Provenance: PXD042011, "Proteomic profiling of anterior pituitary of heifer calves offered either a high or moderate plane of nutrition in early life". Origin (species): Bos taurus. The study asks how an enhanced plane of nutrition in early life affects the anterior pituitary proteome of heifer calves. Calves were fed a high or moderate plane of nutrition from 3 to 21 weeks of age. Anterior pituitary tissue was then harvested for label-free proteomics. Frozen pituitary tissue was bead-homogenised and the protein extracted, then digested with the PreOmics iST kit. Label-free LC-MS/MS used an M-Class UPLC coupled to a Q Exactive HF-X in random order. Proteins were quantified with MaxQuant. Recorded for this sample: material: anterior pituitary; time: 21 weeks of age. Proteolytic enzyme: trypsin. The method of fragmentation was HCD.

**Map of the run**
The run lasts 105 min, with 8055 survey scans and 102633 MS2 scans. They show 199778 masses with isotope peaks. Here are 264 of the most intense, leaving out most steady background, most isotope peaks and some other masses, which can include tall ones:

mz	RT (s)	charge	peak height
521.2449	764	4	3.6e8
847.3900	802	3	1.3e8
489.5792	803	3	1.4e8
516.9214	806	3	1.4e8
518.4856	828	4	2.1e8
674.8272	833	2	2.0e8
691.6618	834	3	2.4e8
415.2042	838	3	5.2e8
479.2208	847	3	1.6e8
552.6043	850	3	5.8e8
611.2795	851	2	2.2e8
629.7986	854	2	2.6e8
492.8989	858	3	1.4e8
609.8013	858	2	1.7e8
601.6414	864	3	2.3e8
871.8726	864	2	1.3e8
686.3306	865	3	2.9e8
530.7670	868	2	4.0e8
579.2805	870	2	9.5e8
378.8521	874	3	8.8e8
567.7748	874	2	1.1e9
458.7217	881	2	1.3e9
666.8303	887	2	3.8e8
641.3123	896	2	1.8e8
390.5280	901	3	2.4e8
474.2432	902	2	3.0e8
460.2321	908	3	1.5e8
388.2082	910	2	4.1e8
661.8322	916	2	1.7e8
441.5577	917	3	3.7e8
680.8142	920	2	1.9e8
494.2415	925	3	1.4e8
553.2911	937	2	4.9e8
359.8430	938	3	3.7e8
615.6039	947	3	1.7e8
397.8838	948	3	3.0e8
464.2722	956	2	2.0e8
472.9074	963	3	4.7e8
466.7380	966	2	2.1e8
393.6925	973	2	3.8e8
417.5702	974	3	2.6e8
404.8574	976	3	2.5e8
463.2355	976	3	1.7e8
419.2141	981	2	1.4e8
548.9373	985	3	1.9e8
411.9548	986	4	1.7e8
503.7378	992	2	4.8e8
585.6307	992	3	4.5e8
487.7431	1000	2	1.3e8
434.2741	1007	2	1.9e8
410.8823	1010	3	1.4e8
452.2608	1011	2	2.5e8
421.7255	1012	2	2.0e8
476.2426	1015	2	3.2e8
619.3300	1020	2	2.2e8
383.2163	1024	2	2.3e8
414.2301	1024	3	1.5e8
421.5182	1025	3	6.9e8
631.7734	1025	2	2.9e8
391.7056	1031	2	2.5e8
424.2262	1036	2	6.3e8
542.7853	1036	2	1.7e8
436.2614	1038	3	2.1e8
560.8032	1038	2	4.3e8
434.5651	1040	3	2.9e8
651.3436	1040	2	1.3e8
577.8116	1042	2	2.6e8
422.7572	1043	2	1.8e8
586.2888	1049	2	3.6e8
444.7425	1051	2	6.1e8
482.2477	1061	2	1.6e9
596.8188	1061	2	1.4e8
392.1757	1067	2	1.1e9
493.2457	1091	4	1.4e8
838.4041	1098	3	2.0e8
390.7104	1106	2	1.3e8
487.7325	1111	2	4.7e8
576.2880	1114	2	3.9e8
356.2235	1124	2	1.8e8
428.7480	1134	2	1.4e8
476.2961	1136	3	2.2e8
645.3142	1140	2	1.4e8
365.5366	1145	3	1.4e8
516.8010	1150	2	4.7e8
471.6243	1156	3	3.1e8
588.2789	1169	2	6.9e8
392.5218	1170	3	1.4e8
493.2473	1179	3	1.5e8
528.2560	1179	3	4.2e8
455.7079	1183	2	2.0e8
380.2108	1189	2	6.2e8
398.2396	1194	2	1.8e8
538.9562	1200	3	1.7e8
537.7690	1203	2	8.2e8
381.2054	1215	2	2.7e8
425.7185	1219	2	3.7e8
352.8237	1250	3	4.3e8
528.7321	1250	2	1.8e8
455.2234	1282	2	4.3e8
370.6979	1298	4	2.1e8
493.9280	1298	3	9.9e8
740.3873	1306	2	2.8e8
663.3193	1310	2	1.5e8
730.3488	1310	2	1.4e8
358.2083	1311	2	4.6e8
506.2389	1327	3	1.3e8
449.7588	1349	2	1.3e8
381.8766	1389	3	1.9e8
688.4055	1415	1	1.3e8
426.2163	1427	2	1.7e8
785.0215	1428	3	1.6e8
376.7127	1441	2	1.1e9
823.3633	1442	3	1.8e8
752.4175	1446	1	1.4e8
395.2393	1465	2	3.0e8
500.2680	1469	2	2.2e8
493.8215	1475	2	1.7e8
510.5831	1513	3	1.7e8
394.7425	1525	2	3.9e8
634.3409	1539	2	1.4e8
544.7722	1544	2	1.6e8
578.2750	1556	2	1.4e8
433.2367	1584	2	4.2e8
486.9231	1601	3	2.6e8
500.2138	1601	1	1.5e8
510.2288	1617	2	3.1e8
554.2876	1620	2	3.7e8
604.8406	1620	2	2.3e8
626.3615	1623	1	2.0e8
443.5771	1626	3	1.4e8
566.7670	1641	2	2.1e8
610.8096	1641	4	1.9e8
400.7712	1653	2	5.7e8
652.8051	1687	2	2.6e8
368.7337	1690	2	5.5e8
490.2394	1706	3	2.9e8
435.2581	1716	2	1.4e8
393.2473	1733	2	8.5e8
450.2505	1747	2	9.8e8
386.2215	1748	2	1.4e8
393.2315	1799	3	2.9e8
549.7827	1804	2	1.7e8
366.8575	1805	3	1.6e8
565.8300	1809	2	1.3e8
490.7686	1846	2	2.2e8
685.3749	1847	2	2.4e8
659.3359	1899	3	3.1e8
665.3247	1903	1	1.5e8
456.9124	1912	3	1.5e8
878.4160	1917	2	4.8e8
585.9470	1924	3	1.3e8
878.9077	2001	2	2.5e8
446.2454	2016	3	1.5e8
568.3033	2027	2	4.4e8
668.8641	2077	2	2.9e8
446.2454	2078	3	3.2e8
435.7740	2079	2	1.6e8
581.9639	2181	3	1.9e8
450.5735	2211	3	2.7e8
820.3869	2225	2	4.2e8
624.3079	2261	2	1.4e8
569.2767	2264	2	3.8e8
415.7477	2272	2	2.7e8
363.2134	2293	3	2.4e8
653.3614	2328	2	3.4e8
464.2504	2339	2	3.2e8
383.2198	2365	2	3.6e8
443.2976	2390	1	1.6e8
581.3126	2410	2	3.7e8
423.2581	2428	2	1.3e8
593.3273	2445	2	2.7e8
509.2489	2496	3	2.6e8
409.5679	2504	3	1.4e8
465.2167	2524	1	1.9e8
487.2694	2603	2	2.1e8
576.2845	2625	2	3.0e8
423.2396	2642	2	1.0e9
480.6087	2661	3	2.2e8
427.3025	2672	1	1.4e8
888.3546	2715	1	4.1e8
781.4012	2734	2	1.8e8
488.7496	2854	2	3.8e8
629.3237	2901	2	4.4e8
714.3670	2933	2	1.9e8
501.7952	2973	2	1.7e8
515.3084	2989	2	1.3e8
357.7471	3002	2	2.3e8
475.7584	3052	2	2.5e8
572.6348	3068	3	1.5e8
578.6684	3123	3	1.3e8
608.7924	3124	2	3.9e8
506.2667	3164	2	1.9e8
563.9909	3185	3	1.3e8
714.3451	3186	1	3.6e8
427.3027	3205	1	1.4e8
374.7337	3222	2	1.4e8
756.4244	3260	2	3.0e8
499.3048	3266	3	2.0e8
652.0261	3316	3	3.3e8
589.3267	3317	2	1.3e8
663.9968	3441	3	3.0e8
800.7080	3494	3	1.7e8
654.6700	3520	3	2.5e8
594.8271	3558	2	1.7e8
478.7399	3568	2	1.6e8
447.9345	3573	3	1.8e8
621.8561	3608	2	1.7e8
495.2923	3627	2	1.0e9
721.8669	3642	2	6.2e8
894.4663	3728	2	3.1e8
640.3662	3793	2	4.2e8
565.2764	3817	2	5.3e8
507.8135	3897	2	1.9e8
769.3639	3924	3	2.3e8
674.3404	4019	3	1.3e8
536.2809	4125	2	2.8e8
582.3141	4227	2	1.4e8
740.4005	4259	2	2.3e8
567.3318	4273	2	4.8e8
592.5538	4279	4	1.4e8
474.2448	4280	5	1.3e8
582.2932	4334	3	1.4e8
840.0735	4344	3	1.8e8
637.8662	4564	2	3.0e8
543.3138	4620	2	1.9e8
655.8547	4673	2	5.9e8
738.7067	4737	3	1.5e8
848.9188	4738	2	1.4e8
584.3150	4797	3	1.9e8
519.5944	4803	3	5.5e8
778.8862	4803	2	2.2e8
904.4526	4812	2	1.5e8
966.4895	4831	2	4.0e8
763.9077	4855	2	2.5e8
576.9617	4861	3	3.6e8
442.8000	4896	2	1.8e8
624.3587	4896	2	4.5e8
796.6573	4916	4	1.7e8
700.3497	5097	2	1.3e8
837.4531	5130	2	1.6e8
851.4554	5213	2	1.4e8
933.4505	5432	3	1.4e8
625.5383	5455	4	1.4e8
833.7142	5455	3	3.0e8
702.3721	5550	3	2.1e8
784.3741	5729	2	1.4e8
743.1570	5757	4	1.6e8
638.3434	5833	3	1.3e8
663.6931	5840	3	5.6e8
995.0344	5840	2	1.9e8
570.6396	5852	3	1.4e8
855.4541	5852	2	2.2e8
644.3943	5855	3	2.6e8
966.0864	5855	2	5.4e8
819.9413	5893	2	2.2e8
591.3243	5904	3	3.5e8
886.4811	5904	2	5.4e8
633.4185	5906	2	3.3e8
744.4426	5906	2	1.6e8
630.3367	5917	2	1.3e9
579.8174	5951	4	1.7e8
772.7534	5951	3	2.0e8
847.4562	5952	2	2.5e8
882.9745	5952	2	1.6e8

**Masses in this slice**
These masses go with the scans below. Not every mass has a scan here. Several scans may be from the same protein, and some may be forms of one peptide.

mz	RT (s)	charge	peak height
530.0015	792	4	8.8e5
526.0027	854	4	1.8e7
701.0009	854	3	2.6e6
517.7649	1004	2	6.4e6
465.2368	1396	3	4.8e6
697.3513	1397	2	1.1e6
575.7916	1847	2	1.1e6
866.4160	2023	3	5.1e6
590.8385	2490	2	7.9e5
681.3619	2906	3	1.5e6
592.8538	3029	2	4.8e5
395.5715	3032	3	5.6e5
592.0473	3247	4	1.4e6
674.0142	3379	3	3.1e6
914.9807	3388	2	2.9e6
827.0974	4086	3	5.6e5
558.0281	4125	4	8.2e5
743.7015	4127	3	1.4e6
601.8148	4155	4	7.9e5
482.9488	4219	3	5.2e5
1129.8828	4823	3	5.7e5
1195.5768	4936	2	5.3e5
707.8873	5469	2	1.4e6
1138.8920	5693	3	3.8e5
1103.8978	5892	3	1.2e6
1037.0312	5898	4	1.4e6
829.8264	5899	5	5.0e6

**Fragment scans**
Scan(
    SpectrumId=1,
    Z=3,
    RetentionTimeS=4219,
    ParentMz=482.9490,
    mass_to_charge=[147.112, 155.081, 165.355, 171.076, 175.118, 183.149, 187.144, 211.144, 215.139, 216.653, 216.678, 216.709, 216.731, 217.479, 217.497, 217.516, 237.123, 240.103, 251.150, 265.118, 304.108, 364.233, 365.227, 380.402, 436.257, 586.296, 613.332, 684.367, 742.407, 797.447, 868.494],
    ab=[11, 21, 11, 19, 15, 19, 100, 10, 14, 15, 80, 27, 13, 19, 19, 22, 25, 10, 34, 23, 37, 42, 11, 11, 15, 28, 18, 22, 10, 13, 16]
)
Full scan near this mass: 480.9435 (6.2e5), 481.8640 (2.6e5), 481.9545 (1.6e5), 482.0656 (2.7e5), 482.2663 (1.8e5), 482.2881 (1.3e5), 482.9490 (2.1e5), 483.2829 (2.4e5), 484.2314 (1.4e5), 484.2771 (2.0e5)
Hits:
1) TLPGPLALASLEHK: 90%
From: Calmodulin regulated spectrin associated protein family member 3 (CAMSAP3, E1BPZ9)
Peak identities: y_1 at 147.112; a_2 at 187.144; b_2 at 215.139; internal PGPLA at 436.257; y_5 at 613.332; y_6 at 684.367; y_7 at 797.447; y_8 at 868.494

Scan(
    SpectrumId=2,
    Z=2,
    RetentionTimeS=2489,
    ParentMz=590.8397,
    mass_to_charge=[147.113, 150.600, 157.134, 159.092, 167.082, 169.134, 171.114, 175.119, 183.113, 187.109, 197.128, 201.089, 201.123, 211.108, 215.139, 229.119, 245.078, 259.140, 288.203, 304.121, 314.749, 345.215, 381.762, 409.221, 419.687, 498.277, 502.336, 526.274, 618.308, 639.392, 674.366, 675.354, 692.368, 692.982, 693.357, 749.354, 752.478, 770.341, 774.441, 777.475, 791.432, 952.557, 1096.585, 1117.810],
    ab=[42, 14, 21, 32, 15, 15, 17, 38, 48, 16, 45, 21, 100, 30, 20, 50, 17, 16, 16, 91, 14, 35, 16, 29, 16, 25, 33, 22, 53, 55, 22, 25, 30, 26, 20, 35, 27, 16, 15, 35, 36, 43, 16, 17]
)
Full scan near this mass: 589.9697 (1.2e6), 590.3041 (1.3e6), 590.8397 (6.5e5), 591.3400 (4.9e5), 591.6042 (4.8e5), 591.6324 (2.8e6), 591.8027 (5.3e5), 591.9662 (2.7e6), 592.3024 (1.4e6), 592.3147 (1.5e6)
Hits:
1) EVEAIHTILR: 99%
From: Thyroid hormone receptor interactor 11 (TRIP11, A0A3Q1MQ84)
Peak identities: y_1 at 175.119; a_2 at 201.123; b_2-H2O at 211.108; b_2 at 229.119; y_2 at 288.203; y_4 at 502.336; y_5 at 639.392; y_6 at 752.478; y_8 at 952.557
Apparently also in the isolation window: AVHTPSVVVEMGESPTK (3+), giving y_1 at 147.113; b_2 at 171.114; y_3 at 345.215; b_4 at 409.221; y_6 at 618.308; b_7 at 692.368; y_7 at 749.354

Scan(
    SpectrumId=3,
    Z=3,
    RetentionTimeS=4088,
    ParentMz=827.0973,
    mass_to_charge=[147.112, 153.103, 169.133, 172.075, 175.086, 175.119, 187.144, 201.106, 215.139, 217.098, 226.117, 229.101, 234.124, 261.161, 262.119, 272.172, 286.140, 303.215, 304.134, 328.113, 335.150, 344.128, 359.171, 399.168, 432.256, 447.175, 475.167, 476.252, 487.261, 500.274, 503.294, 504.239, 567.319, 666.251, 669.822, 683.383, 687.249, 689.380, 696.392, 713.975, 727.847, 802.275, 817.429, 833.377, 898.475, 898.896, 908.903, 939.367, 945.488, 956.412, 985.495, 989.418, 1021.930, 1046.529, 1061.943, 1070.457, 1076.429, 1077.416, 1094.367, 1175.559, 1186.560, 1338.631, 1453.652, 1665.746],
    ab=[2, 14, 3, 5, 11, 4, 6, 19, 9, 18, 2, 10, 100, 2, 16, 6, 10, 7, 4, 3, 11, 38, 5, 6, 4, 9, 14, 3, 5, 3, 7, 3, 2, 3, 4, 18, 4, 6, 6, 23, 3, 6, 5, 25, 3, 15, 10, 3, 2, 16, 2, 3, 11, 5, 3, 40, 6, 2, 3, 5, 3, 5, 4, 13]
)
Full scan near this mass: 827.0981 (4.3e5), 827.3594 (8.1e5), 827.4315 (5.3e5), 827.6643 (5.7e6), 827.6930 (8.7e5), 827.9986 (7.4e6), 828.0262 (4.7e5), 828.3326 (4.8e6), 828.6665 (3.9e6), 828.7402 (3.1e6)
Hits:
1) TLLGDPVPSLSAAASNSSQPVSQPR: 90%
From: ArfGAP with FG repeats 2 (AGFG2, A0A3Q1M883)
Peak identities: y_1 at 175.119; a_2 at 187.144; b_2 at 215.139; y_2 at 272.172; y_4 at 487.261; b_5 at 500.274; y_6 at 683.383; b_7 at 696.392; y_8 at 898.475
Apparently also in the isolation window: GDLFAC[Carbamidomethyl]PQTDSLVHC[Carbamidomethyl]ISEDC[Carbamidomethyl]R (3+), giving b_3 at 286.140; y_2 at 335.150; y_5 at 666.251; y_7 at 939.367; y_8 at 1076.429

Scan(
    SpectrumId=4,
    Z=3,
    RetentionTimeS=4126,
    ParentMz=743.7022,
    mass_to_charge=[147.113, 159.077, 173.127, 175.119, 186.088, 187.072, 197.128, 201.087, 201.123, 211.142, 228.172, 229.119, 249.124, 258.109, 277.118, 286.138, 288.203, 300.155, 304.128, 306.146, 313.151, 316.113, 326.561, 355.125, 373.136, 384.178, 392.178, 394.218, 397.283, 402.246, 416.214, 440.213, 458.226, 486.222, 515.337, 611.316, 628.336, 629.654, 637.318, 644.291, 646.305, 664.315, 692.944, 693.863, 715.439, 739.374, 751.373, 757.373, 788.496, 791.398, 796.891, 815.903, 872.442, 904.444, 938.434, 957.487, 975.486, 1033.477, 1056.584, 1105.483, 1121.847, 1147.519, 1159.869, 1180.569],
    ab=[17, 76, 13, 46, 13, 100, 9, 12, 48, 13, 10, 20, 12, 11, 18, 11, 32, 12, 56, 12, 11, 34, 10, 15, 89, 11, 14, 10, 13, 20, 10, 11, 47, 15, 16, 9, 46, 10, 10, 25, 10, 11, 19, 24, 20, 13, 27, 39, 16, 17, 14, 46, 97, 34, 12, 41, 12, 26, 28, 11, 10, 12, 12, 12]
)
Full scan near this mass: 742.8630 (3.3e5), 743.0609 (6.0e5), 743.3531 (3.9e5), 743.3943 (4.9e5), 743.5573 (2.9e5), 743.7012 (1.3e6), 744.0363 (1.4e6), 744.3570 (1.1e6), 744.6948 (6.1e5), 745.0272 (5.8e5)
Hits:
1) DAEGILEDLQSYRGAGHEIR: 99%
From: CYFIP-related Rac1 interactor B (CYRIB, Q2KJI3)
Peak identities: a_2 at 159.077; y_1 at 175.119; internal GAG at 186.088; b_2 at 187.072; internal AE at 201.087; internal DL-CO at 201.123; internal DL at 229.119; internal AEG at 258.109; y_2 at 288.203; internal EGI at 300.155; b_3 at 316.113; b_4-H2O at 355.125; b_4 at 373.136; a_5 at 458.226; b_5 at 486.222; y_5 at 611.316; y_11(2+) at 637.318; y_12(2+) at 693.863; y_7 at 739.374; y_13(2+) at 751.373; y_14(2+) at 815.903; y_15(2+) at 872.442; b_9-H2O at 938.434; y_17(2+) at 957.487

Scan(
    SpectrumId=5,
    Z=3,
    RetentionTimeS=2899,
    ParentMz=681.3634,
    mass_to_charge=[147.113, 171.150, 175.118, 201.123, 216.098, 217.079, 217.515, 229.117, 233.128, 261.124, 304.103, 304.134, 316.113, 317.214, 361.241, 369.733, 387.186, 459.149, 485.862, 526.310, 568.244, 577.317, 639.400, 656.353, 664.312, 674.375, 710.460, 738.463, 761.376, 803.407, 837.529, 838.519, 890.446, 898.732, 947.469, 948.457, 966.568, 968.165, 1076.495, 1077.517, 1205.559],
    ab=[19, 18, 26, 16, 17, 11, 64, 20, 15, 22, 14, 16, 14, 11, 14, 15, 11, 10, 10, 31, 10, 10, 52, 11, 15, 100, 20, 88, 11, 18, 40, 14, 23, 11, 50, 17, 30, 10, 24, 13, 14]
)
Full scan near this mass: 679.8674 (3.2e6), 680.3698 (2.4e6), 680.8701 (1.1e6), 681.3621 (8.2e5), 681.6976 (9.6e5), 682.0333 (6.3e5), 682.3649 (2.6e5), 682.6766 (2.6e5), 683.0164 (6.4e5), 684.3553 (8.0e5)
Hits:
1) GRAQLIVVEEGSEPSELTK: 99%
From: Scinderin (SCIN, Q28046)
Peak identities: y_1 at 147.113; internal VE-CO at 201.123; internal VE at 229.117; internal EEG at 316.113; y_3 at 361.241; b_7(2+) at 369.733; b_5 at 526.310; y_5 at 577.317; b_6 at 639.400; y_6-H2O at 656.353; y_6 at 674.375; b_7 at 738.463; y_7 at 803.407; b_8 at 837.529; y_8 at 890.446; y_9 at 947.469; b_9 at 966.568; y_10 at 1076.495; y_11 at 1205.559

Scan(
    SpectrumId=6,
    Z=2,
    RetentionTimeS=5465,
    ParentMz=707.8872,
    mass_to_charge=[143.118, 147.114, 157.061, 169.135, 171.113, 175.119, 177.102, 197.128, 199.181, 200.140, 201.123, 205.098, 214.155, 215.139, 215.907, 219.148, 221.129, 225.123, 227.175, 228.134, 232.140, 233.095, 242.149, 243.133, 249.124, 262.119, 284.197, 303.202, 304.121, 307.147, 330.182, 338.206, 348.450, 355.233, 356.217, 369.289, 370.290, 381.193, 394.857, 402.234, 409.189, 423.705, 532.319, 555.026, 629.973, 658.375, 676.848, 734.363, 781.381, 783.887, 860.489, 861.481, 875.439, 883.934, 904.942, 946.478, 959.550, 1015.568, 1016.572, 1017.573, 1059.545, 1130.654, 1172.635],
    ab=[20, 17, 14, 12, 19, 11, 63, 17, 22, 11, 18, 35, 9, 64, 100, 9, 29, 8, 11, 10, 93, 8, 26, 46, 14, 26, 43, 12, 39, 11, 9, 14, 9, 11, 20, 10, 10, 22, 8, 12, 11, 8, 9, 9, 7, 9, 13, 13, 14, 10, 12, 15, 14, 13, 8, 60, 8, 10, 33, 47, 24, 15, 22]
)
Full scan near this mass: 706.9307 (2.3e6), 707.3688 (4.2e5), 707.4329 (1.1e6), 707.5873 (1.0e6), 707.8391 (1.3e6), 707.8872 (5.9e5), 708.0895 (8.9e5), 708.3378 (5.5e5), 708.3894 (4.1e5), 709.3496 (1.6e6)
Hits:
1) EILIAELEELDK: 90%
From: Thyroid hormone receptor interactor 11 (TRIP11, A0A3Q1MQ84)
Peak identities: y_1 at 147.114; a_2 at 215.139; b_2-H2O at 225.123; b_2 at 243.133; b_3-H2O at 338.206; b_3 at 356.217; y_7 at 875.439; y_8 at 946.478; y_9 at 1059.545; y_10 at 1172.635

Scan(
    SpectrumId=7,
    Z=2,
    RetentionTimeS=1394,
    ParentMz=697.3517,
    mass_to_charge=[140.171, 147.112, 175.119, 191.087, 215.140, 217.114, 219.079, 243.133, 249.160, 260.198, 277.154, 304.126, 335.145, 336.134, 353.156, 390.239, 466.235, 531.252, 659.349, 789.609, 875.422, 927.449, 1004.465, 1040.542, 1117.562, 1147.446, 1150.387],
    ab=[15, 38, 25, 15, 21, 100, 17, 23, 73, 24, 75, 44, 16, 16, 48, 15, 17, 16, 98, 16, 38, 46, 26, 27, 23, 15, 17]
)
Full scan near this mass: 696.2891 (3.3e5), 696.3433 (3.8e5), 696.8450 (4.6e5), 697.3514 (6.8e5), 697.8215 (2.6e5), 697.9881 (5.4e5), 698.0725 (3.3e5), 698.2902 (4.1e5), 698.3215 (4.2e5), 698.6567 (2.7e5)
Hits:
1) IYLETDPSGRDK: 90%
From: Scinderin (SCIN, Q28046)
Peak identities: y_1 at 147.112; internal LE-CO at 215.140; internal LE at 243.133; a_2 at 249.160; b_2 at 277.154; b_3 at 390.239; y_6 at 659.349; y_8 at 875.422; y_9 at 1004.465

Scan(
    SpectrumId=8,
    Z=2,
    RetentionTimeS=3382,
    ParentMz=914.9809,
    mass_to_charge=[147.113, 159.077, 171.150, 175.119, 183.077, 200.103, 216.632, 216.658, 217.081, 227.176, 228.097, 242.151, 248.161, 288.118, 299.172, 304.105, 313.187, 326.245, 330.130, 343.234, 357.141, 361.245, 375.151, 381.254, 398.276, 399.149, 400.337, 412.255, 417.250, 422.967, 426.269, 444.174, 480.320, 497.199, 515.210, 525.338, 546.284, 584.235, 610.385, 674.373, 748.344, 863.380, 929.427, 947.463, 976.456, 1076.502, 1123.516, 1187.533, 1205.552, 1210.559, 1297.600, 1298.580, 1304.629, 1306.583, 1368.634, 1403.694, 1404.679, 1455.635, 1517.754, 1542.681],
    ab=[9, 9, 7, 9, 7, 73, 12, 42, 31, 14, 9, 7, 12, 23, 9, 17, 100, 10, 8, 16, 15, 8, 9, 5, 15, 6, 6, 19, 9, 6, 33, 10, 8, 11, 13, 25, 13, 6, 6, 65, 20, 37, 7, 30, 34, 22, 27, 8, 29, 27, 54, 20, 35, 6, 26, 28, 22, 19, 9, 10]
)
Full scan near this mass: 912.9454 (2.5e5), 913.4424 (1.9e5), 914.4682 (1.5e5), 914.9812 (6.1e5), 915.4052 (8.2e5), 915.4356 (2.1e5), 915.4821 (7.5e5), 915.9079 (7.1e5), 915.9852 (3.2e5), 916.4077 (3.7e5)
Compared with scan 5, the neutral mass is about 213.12 Da lighter. Shared peaks include that scan's y_1, y_3, y_6, y_9, y_10 and y_11. Moved by the same mass: that scan's b_5 to 313.187 (b_3 here), b_6 to 426.269 (b_4 here), b_7 to 525.338 (b_5 here).
Hits:
1) AQLIVVEEGSEPSELTK: 99%
From: Scinderin (SCIN, Q28046)
Peak identities: y_1 at 147.113; b_2-NH3 at 183.077; b_2 at 200.103; internal LI at 227.176; internal QL at 242.151; y_2 at 248.161; b_3 at 313.187; internal LIV at 326.245; y_3-H2O at 343.234; y_3 at 361.245; a_4 at 398.276; b_4 at 426.269; b_5 at 525.338; y_6 at 674.373; y_9 at 947.463; y_10 at 1076.502; y_11-H2O at 1187.533; y_11 at 1205.552; y_12 at 1304.629; y_13 at 1403.694
Apparently also in the isolation window: TDASSASSFLDSDELER (2+), giving y_1 at 175.119; b_2 at 217.081; b_3 at 288.118; b_4 at 375.151; y_6 at 748.344; y_7 at 863.380; y_8 at 976.456; y_10 at 1210.559; y_11 at 1297.600; y_12 at 1368.634

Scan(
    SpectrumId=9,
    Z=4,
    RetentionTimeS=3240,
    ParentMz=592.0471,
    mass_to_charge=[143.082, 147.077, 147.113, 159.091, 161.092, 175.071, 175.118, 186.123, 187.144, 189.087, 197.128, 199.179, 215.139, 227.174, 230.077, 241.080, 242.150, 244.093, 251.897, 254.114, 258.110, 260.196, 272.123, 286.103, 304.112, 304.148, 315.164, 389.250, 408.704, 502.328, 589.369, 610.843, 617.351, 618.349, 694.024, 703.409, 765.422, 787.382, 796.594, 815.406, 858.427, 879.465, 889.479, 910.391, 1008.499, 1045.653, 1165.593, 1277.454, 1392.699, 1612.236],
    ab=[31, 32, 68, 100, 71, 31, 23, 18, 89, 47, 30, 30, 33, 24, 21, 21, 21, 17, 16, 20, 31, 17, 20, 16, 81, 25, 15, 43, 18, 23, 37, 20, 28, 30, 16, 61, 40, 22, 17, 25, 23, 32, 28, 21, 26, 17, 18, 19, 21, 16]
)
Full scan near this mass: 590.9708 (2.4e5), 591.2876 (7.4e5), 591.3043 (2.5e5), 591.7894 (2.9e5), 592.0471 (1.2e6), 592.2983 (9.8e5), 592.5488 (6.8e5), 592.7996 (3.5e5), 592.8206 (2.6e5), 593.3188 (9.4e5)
Hits:
1) TSTIQEGKEPEEFWNSLGGKK: 90%
From: Scinderin (SCIN, Q28046)
Peak identities: y_1 at 147.113; imm(W) at 159.091; a_2 at 161.092; b_2 at 189.087; y_6(3+) at 197.128; b_3-H2O at 272.123; internal EGK at 315.164; y_4 at 389.250; y_5 at 502.328; y_6 at 589.369; y_7 at 703.409; y_8 at 889.479; y_10 at 1165.593

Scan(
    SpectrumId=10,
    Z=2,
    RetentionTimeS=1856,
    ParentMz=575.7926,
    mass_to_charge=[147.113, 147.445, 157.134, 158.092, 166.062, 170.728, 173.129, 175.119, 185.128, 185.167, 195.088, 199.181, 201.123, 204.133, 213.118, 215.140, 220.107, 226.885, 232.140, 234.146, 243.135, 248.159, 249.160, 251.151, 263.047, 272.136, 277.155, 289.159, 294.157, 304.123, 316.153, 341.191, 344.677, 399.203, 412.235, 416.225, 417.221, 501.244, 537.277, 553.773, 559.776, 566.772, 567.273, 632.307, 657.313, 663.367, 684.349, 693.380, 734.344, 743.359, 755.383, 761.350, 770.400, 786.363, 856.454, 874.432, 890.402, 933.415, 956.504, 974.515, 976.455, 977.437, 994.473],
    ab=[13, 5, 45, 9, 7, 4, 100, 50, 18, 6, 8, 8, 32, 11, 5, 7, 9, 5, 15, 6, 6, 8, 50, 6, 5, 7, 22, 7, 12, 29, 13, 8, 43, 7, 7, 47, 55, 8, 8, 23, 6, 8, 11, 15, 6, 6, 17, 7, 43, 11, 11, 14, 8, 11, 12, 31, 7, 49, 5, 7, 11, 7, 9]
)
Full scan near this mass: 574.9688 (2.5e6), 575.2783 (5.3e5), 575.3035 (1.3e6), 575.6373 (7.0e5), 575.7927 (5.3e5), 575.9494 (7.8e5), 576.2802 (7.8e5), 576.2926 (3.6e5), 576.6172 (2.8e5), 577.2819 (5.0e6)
Relative to scan 7, the neutral mass is about 243.12 Da lighter. Recurring here: scan 7's b_2. Moved by the same mass: scan 7's y_6 to 416.225 (y_4 here), y_8 to 632.307 (y_6 here), y_9 to 761.350 (y_7 here).
Hits:
1) IYLETDPSGR: 98%
From: Scinderin (SCIN, Q28046)
Peak identities: y_1-NH3 at 158.092; y_1 at 175.119; y_2 at 232.140; a_2 at 249.160; b_2 at 277.155; y_4-NH3 at 399.203; y_4 at 416.225; prec-NH3(2+) at 567.273; y_6 at 632.307; y_7 at 761.350; y_8 at 874.432; b_9 at 976.455

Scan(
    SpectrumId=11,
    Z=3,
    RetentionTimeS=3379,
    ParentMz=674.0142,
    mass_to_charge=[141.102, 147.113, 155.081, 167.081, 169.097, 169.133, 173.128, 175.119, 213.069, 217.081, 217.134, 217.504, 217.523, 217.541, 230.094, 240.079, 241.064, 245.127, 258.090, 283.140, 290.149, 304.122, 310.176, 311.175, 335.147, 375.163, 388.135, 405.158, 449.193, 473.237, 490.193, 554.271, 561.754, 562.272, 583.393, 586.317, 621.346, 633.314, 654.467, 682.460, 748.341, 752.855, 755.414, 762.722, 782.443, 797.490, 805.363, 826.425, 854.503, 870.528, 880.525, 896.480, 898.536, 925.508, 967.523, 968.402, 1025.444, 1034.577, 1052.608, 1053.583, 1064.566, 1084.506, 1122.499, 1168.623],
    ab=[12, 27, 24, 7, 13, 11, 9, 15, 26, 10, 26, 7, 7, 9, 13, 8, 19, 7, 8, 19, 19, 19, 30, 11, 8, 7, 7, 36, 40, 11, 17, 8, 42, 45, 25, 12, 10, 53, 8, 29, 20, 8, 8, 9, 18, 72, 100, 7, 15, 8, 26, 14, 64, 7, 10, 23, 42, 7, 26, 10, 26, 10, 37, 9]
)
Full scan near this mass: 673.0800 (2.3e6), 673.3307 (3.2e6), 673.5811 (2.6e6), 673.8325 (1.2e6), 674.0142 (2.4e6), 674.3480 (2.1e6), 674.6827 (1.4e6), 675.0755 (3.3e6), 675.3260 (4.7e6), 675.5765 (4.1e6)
Hits:
1) LRLTVVDTPGYGDAINC[Carbamidomethyl]R: 99%
From: Septin-2 (SEPTIN2, Q2NKY7)
Peak identities: internal PG at 155.081; y_1 at 175.119; internal DT at 217.081; y_2 at 335.147; y_3 at 449.193; internal PGYGD at 490.193; y_10(2+) at 561.754; y_4 at 562.272; b_5 at 583.393; y_5 at 633.314; a_6 at 654.467; b_6 at 682.460; y_6 at 748.341; b_7 at 797.490; y_7 at 805.363; b_8-H2O at 880.525; b_8 at 898.536; y_9 at 1025.444; b_10 at 1052.608; y_10 at 1122.499

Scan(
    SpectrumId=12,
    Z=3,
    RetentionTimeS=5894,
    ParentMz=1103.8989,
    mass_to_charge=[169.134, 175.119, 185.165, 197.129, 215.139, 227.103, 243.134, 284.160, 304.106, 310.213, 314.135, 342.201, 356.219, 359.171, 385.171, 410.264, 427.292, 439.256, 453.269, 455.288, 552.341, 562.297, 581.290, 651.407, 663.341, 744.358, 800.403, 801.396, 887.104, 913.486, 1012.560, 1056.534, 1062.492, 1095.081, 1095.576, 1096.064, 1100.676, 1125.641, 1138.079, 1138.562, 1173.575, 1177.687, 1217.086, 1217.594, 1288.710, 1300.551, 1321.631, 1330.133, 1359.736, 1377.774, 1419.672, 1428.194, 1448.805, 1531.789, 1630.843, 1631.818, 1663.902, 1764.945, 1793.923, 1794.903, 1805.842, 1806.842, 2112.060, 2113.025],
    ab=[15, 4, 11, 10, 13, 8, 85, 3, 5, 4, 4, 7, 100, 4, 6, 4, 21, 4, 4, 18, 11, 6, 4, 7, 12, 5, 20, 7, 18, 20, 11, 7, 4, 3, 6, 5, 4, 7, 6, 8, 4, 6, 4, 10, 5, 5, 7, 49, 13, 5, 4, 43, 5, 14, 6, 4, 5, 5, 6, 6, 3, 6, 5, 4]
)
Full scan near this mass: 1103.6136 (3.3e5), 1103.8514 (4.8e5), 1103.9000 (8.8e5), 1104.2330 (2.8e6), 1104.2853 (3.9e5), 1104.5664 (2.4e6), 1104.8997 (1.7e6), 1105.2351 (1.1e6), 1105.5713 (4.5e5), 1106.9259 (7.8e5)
Hits:
1) LELVPVPESAYGNFYVGDAYLVLHTTQASR: 99%
From: Scinderin (SCIN, Q28046)
Peak identities: internal VP-CO at 169.134; y_1 at 175.119; internal VP at 197.129; a_2 at 215.139; internal PE at 227.103; b_2 at 243.134; internal LVP at 310.213; internal PES at 314.135; internal ELV at 342.201; b_3 at 356.219; internal PESA at 385.171; a_4 at 427.292; internal ELVP at 439.256; b_4 at 455.288; b_5 at 552.341; y_5 at 562.297; internal PVPESA at 581.290; b_6 at 651.407; y_6 at 663.341; y_7 at 800.403; y_8 at 913.486; y_9 at 1012.560; y_19(2+) at 1056.534; y_10 at 1125.641; y_20(2+) at 1138.079; y_21(2+) at 1173.575; y_22(2+) at 1217.086; y_22(2+) M+1 at 1217.594; y_11 at 1288.710; y_24-NH3(2+) at 1321.631; y_24(2+) at 1330.133; y_12 at 1359.736; y_26-NH3(2+) at 1419.672; y_26(2+) at 1428.194; y_14 at 1531.789; y_15 at 1630.843; y_16 at 1793.923; y_19 at 2112.060

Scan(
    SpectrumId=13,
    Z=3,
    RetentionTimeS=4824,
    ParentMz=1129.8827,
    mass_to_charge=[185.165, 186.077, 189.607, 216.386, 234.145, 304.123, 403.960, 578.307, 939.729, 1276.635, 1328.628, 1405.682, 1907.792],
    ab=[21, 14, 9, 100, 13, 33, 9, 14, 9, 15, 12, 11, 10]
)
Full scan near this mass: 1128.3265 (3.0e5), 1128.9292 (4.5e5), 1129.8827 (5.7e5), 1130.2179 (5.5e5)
Hits:
1) LVSSSNAMENASHQANLQVESLQEQLNMVSK via the M+1 peak: 60%
From: Thyroid hormone receptor interactor 11 (TRIP11, A0A3Q1MQ84), if the peptide is right
Peak identities: a_2 at 185.165; y_2 at 234.145; y_5 at 578.307; y_11 at 1276.635; y_12 at 1405.682

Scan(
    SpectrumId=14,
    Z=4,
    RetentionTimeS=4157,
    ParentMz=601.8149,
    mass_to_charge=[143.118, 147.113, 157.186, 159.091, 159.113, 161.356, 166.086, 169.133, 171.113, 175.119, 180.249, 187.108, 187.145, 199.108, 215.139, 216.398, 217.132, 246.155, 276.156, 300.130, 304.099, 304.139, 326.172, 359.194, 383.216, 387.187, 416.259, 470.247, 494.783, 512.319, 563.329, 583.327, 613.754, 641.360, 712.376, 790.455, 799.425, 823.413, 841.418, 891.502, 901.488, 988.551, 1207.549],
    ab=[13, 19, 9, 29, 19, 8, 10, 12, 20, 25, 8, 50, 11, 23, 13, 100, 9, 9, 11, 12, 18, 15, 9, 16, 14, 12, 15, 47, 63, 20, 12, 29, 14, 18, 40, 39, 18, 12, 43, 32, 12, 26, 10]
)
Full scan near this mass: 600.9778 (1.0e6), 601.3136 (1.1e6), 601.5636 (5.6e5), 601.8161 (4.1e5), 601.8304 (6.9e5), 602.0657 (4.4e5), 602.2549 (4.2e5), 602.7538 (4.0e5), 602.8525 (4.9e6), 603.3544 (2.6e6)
Hits:
1) RLLEEASKYEQTIEELSHAR via the M+2 peak: 99%
From: Thyroid hormone receptor interactor 11 (TRIP11, A0A3Q1MQ84)
Peak identities: y_1 at 175.119; y_2 at 246.155; y_3 at 383.216; y_4 at 470.247; b_4 at 512.319; y_5 at 583.327; b_5 at 641.360; y_6 at 712.376; b_7 at 799.425; y_7-H2O at 823.413; y_7 at 841.418

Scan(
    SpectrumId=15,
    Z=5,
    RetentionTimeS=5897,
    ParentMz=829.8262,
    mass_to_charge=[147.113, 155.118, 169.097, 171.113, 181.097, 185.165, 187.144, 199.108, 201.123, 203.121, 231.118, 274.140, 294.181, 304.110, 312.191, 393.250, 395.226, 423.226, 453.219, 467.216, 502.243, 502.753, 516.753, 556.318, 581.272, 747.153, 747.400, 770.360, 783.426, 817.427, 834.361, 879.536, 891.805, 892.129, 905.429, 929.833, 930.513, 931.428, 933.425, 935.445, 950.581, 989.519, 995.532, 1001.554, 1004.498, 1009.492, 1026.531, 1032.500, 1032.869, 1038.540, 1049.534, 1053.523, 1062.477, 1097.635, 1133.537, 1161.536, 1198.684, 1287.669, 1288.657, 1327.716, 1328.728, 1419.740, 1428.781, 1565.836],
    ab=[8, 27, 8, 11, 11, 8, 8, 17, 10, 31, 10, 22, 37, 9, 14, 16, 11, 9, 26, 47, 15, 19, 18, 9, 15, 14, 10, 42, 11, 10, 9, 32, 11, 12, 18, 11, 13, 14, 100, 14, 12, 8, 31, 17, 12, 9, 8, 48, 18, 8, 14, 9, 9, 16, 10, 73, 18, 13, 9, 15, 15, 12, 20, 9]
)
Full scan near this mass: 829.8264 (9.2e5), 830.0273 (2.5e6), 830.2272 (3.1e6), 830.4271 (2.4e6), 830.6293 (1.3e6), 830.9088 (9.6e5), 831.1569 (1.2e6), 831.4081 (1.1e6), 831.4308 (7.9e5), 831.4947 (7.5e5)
Hits:
1) VMDRPGNYVEPTIVTGLDHDASIVHTETFAPILYVFK: 99%
From: Alpha-aminoadipic semialdehyde dehydrogenase (ALDH7A1, Q2KJC9)
Peak identities: y_1 at 147.113; internal AP at 169.097; internal GL at 171.113; internal PT-H2O at 181.097; internal PT at 199.108; internal VT at 201.123; a_2 at 203.121; b_2 at 231.118; y_2 at 294.181; internal PTI at 312.191; y_3 at 393.250; b_8(2+) at 467.216; b_4 at 502.243; b_9(2+) at 516.753; y_4 at 556.318; b_10(2+) at 581.272; b_7 at 770.360; y_13(2+) at 783.426; y_7 at 879.536; y_24(3+) at 891.805; a_8 at 905.429; b_8 at 933.425; y_8 at 950.581; y_27(3+) at 995.532; a_9 at 1004.498; b_9 at 1032.500; y_28(3+) at 1038.540; y_9 at 1097.635; a_10 at 1133.537; b_10 at 1161.536; y_10 at 1198.684; y_23(2+) at 1287.669; y_11 at 1327.716; y_11 M+1 at 1328.728; y_12 at 1428.781; y_13 at 1565.836

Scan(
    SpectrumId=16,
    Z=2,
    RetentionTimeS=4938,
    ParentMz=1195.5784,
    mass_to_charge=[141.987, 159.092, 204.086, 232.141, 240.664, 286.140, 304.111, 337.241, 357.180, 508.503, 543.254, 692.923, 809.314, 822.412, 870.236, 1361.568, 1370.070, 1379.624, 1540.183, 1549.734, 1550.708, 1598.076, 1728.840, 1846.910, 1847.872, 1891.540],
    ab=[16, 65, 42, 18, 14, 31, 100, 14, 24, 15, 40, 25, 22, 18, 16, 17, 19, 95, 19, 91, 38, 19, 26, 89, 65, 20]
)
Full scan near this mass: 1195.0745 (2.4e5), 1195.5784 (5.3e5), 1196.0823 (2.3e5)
Hits: no peptide assigned

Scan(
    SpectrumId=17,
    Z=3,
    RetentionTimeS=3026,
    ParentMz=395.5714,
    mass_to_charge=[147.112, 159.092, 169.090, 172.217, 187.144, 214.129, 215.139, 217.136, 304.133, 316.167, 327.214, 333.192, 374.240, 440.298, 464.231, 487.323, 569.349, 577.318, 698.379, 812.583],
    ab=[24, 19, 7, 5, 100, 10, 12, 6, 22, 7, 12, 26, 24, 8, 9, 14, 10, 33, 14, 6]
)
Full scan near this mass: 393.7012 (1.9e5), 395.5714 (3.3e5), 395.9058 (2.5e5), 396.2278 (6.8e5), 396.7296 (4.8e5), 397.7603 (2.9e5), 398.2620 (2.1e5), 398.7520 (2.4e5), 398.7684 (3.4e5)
Hits:
1) GRLLEELGGIK: 99%
From: Delta-1-pyrroline-5-carboxylate dehydrogenase, mitochondrial (ALDH4A1, A7YWE4)
Peak identities: y_1 at 147.112; b_2 at 214.129; b_3 at 327.214; y_4 at 374.240; b_4 at 440.298; y_5 at 487.323; b_6 at 698.379

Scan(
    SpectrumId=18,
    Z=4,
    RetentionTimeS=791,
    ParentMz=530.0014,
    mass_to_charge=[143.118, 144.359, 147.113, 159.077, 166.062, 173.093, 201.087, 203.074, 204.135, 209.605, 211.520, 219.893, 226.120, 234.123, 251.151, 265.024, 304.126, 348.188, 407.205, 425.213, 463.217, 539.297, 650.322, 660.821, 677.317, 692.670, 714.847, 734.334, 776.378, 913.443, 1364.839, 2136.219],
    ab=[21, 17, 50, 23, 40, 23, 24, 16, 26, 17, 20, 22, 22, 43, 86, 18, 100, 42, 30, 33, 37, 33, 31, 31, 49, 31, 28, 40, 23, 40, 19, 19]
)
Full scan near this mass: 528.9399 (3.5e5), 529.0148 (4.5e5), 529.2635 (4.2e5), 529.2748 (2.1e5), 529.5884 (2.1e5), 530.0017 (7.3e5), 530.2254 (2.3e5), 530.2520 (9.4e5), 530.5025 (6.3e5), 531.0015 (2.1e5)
Hits:
1) LHSSPQM[Oxidation]AAQHHVVDDGSGK: 99%
From: Scinderin (SCIN, Q28046)
Peak identities: y_1 at 147.113; y_2 at 204.135; internal PQ at 226.120; b_2 at 251.151; y_4 at 348.188; b_4-H2O at 407.205; b_4 at 425.213; y_5 at 463.217; b_6 at 650.322; y_13(2+) at 660.821; y_7 at 677.317; y_14(2+) at 734.334; y_8 at 776.378; y_9 at 913.443

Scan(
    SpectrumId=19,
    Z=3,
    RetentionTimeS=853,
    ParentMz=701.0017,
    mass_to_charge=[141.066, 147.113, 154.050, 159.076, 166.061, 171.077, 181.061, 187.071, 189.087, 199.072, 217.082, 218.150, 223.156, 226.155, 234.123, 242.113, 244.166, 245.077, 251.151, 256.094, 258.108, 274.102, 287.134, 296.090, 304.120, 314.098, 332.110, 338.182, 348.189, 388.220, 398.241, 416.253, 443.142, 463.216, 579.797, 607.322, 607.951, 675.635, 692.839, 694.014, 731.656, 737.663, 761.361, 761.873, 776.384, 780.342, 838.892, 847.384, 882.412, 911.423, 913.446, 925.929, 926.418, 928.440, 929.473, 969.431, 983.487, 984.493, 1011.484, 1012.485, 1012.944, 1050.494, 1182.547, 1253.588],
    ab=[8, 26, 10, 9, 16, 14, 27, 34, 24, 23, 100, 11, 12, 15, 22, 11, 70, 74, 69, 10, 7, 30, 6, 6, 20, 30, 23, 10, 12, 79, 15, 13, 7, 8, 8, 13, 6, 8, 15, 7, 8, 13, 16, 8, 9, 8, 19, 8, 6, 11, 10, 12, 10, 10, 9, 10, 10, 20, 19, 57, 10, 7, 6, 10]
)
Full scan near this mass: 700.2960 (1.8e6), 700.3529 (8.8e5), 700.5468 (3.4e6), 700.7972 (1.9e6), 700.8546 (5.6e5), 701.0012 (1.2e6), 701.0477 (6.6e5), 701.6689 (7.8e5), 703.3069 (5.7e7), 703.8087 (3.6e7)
Against scan 18, this peptide measures about 15.99 Da lighter. Shared peaks include scan 18's b_2, y_1, y_4, y_5, y_8 and y_9.
Hits:
1) LHSSPQMAAQHHVVDDGSGK: 90%
From: Scinderin (SCIN, Q28046)
Peak identities: y_1 at 147.113; a_2 at 223.156; b_2 at 251.151; b_3 at 338.182; y_4 at 348.189; y_5 at 463.216; y_8 at 776.384; y_16(2+) at 838.892; y_17(2+) at 882.412; y_9 at 913.446; y_18(2+) at 925.929; b_19-NH3(2+) at 969.431; y_10 at 1050.494

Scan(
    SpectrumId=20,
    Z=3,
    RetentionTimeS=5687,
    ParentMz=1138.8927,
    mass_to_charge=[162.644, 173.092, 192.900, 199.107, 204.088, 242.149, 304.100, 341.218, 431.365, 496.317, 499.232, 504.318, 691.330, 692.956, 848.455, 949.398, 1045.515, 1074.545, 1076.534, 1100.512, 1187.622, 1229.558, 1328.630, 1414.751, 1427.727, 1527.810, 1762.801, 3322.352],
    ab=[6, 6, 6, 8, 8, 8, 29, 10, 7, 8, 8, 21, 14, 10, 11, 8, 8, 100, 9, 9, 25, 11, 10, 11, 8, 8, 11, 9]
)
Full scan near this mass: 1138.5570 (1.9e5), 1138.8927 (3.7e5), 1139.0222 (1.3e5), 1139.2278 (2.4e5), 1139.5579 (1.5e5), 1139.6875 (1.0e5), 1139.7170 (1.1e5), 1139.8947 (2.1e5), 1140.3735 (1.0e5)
Hits:
1) TAEEFLQQMNYSTNTQIQVLPEGGETPIFK via the M+1 peak: 60%
From: Scinderin (SCIN, Q28046), if the peptide is right
Peak identities: b_2 at 173.092; internal TP at 199.107; internal LQ at 242.149; internal IQV at 341.218; y_4 at 504.318; b_6 at 691.330; y_8 at 848.455; y_10 at 1074.545; y_11 at 1187.622; y_13 at 1414.751

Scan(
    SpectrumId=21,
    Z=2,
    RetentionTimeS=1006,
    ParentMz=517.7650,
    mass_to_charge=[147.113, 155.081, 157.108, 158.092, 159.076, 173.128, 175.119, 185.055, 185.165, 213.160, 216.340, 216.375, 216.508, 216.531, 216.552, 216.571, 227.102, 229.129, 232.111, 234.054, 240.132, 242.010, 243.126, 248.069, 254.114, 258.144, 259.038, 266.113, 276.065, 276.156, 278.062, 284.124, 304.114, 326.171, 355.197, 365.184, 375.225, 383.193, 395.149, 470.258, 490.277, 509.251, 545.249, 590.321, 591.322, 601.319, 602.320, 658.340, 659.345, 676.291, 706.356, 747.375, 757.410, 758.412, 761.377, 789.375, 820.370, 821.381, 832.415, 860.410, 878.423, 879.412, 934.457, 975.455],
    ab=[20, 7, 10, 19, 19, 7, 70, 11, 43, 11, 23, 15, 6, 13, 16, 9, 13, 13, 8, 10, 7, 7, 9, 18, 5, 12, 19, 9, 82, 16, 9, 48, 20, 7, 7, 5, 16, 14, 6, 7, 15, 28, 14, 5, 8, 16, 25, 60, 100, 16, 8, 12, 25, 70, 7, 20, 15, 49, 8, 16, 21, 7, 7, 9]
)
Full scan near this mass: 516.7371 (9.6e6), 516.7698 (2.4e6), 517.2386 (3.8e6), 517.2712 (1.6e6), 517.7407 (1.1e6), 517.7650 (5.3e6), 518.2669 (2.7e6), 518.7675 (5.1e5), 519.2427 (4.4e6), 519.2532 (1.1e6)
Hits:
1) RMQEMIAR: 99%
From: Septin-2 (SEPTIN2, Q2NKY7)
Peak identities: y_1-H2O at 157.108; y_1-NH3 at 158.092; y_1 at 175.119; y_2-NH3 at 229.129; y_6-H2O(2+) at 365.184; y_4 at 490.277; prec-NH3(2+) at 509.251; b_4 at 545.249; y_5-H2O at 601.319; b_5 at 676.291; y_6 at 747.375; a_6 at 761.377; b_6 at 789.375; a_7 at 832.415; b_7 at 860.410; y_7 at 878.423

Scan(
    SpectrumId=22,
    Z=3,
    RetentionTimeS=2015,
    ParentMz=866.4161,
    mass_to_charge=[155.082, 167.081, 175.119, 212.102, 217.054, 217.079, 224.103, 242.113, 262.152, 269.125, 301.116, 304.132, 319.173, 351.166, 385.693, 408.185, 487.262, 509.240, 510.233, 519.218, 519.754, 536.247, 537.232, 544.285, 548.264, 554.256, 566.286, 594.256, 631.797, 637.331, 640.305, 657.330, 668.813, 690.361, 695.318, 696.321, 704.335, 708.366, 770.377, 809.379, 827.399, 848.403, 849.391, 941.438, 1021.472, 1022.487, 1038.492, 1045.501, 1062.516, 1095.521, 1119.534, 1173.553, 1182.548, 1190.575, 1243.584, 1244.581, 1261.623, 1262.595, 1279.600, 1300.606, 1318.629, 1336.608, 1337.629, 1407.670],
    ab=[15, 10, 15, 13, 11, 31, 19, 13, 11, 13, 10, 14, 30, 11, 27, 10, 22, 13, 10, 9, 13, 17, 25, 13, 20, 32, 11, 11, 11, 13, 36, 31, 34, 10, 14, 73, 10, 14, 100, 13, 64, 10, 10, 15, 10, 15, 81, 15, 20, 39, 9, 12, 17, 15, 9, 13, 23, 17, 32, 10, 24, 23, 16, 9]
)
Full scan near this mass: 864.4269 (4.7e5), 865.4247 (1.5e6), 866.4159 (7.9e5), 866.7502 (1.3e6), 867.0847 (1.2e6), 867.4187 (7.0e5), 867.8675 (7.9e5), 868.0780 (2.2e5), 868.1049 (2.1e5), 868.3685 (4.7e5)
Hits: not identified

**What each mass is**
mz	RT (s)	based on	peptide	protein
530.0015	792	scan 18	LHSSPQM[Oxidation]AAQHHVVDDGSGK	SCIN
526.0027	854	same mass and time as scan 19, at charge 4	LHSSPQMAAQHHVVDDGSGK	SCIN
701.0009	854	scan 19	LHSSPQMAAQHHVVDDGSGK	SCIN
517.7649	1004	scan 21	RMQEMIAR	SEPTIN2
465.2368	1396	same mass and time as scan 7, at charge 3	IYLETDPSGRDK	SCIN
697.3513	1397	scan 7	IYLETDPSGRDK	SCIN
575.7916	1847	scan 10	IYLETDPSGR	SCIN
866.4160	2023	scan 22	unlabelled	-
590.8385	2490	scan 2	EVEAIHTILR	TRIP11
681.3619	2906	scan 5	GRAQLIVVEEGSEPSELTK	SCIN
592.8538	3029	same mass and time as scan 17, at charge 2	GRLLEELGGIK	ALDH4A1
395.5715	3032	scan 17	GRLLEELGGIK	ALDH4A1
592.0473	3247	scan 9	TSTIQEGKEPEEFWNSLGGKK	SCIN
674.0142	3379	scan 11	LRLTVVDTPGYGDAINC[Carbamidomethyl]R	SEPTIN2
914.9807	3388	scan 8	AQLIVVEEGSEPSELTK	SCIN
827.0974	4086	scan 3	TLLGDPVPSLSAAASNSSQPVSQPR	AGFG2
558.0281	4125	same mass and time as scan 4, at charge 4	DAEGILEDLQSYRGAGHEIR	CYRIB
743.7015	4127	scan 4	DAEGILEDLQSYRGAGHEIR	CYRIB
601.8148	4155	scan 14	RLLEEASKYEQTIEELSHAR via the M+2 peak	TRIP11
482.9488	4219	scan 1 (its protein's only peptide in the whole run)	TLPGPLALASLEHK	CAMSAP3 (rests on one peptide)
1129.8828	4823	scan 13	LVSSSNAMENASHQANLQVESLQEQLNMVSK via the M+1 peak (uncertain)	TRIP11, if the peptide is right
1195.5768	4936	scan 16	unlabelled	-
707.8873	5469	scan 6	EILIAELEELDK	TRIP11
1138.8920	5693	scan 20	TAEEFLQQMNYSTNTQIQVLPEGGETPIFK via the M+1 peak (uncertain)	SCIN, if the peptide is right
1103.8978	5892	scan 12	LELVPVPESAYGNFYVGDAYLVLHTTQASR	SCIN
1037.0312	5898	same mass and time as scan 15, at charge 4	VMDRPGNYVEPTIVTGLDHDASIVHTETFAPILYVFK	ALDH7A1
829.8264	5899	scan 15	VMDRPGNYVEPTIVTGLDHDASIVHTETFAPILYVFK	ALDH7A1

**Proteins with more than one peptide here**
- Scans 2, 6 and 14: 3 peptides of Thyroid hormone receptor interactor 11 (TRIP11, A0A3Q1MQ84). These scans cover residues 55-64, 490-501 and 730-749 of its 1975 residues. Scan 13 may belong here too.
- Scans 5, 7, 8, 9, 10, 12, 18 and 19: 7 peptides of Scinderin (SCIN, Q28046). These scans cover residues 27-56, 204-222, 378-397, 577-597 and 676-687 of its 715 residues. Scan 20 may belong here too.
- Scans 11 and 21: 2 peptides of Septin-2 (SEPTIN2, Q2NKY7). These scans cover residues 95-112 and 331-338 of its 361 residues.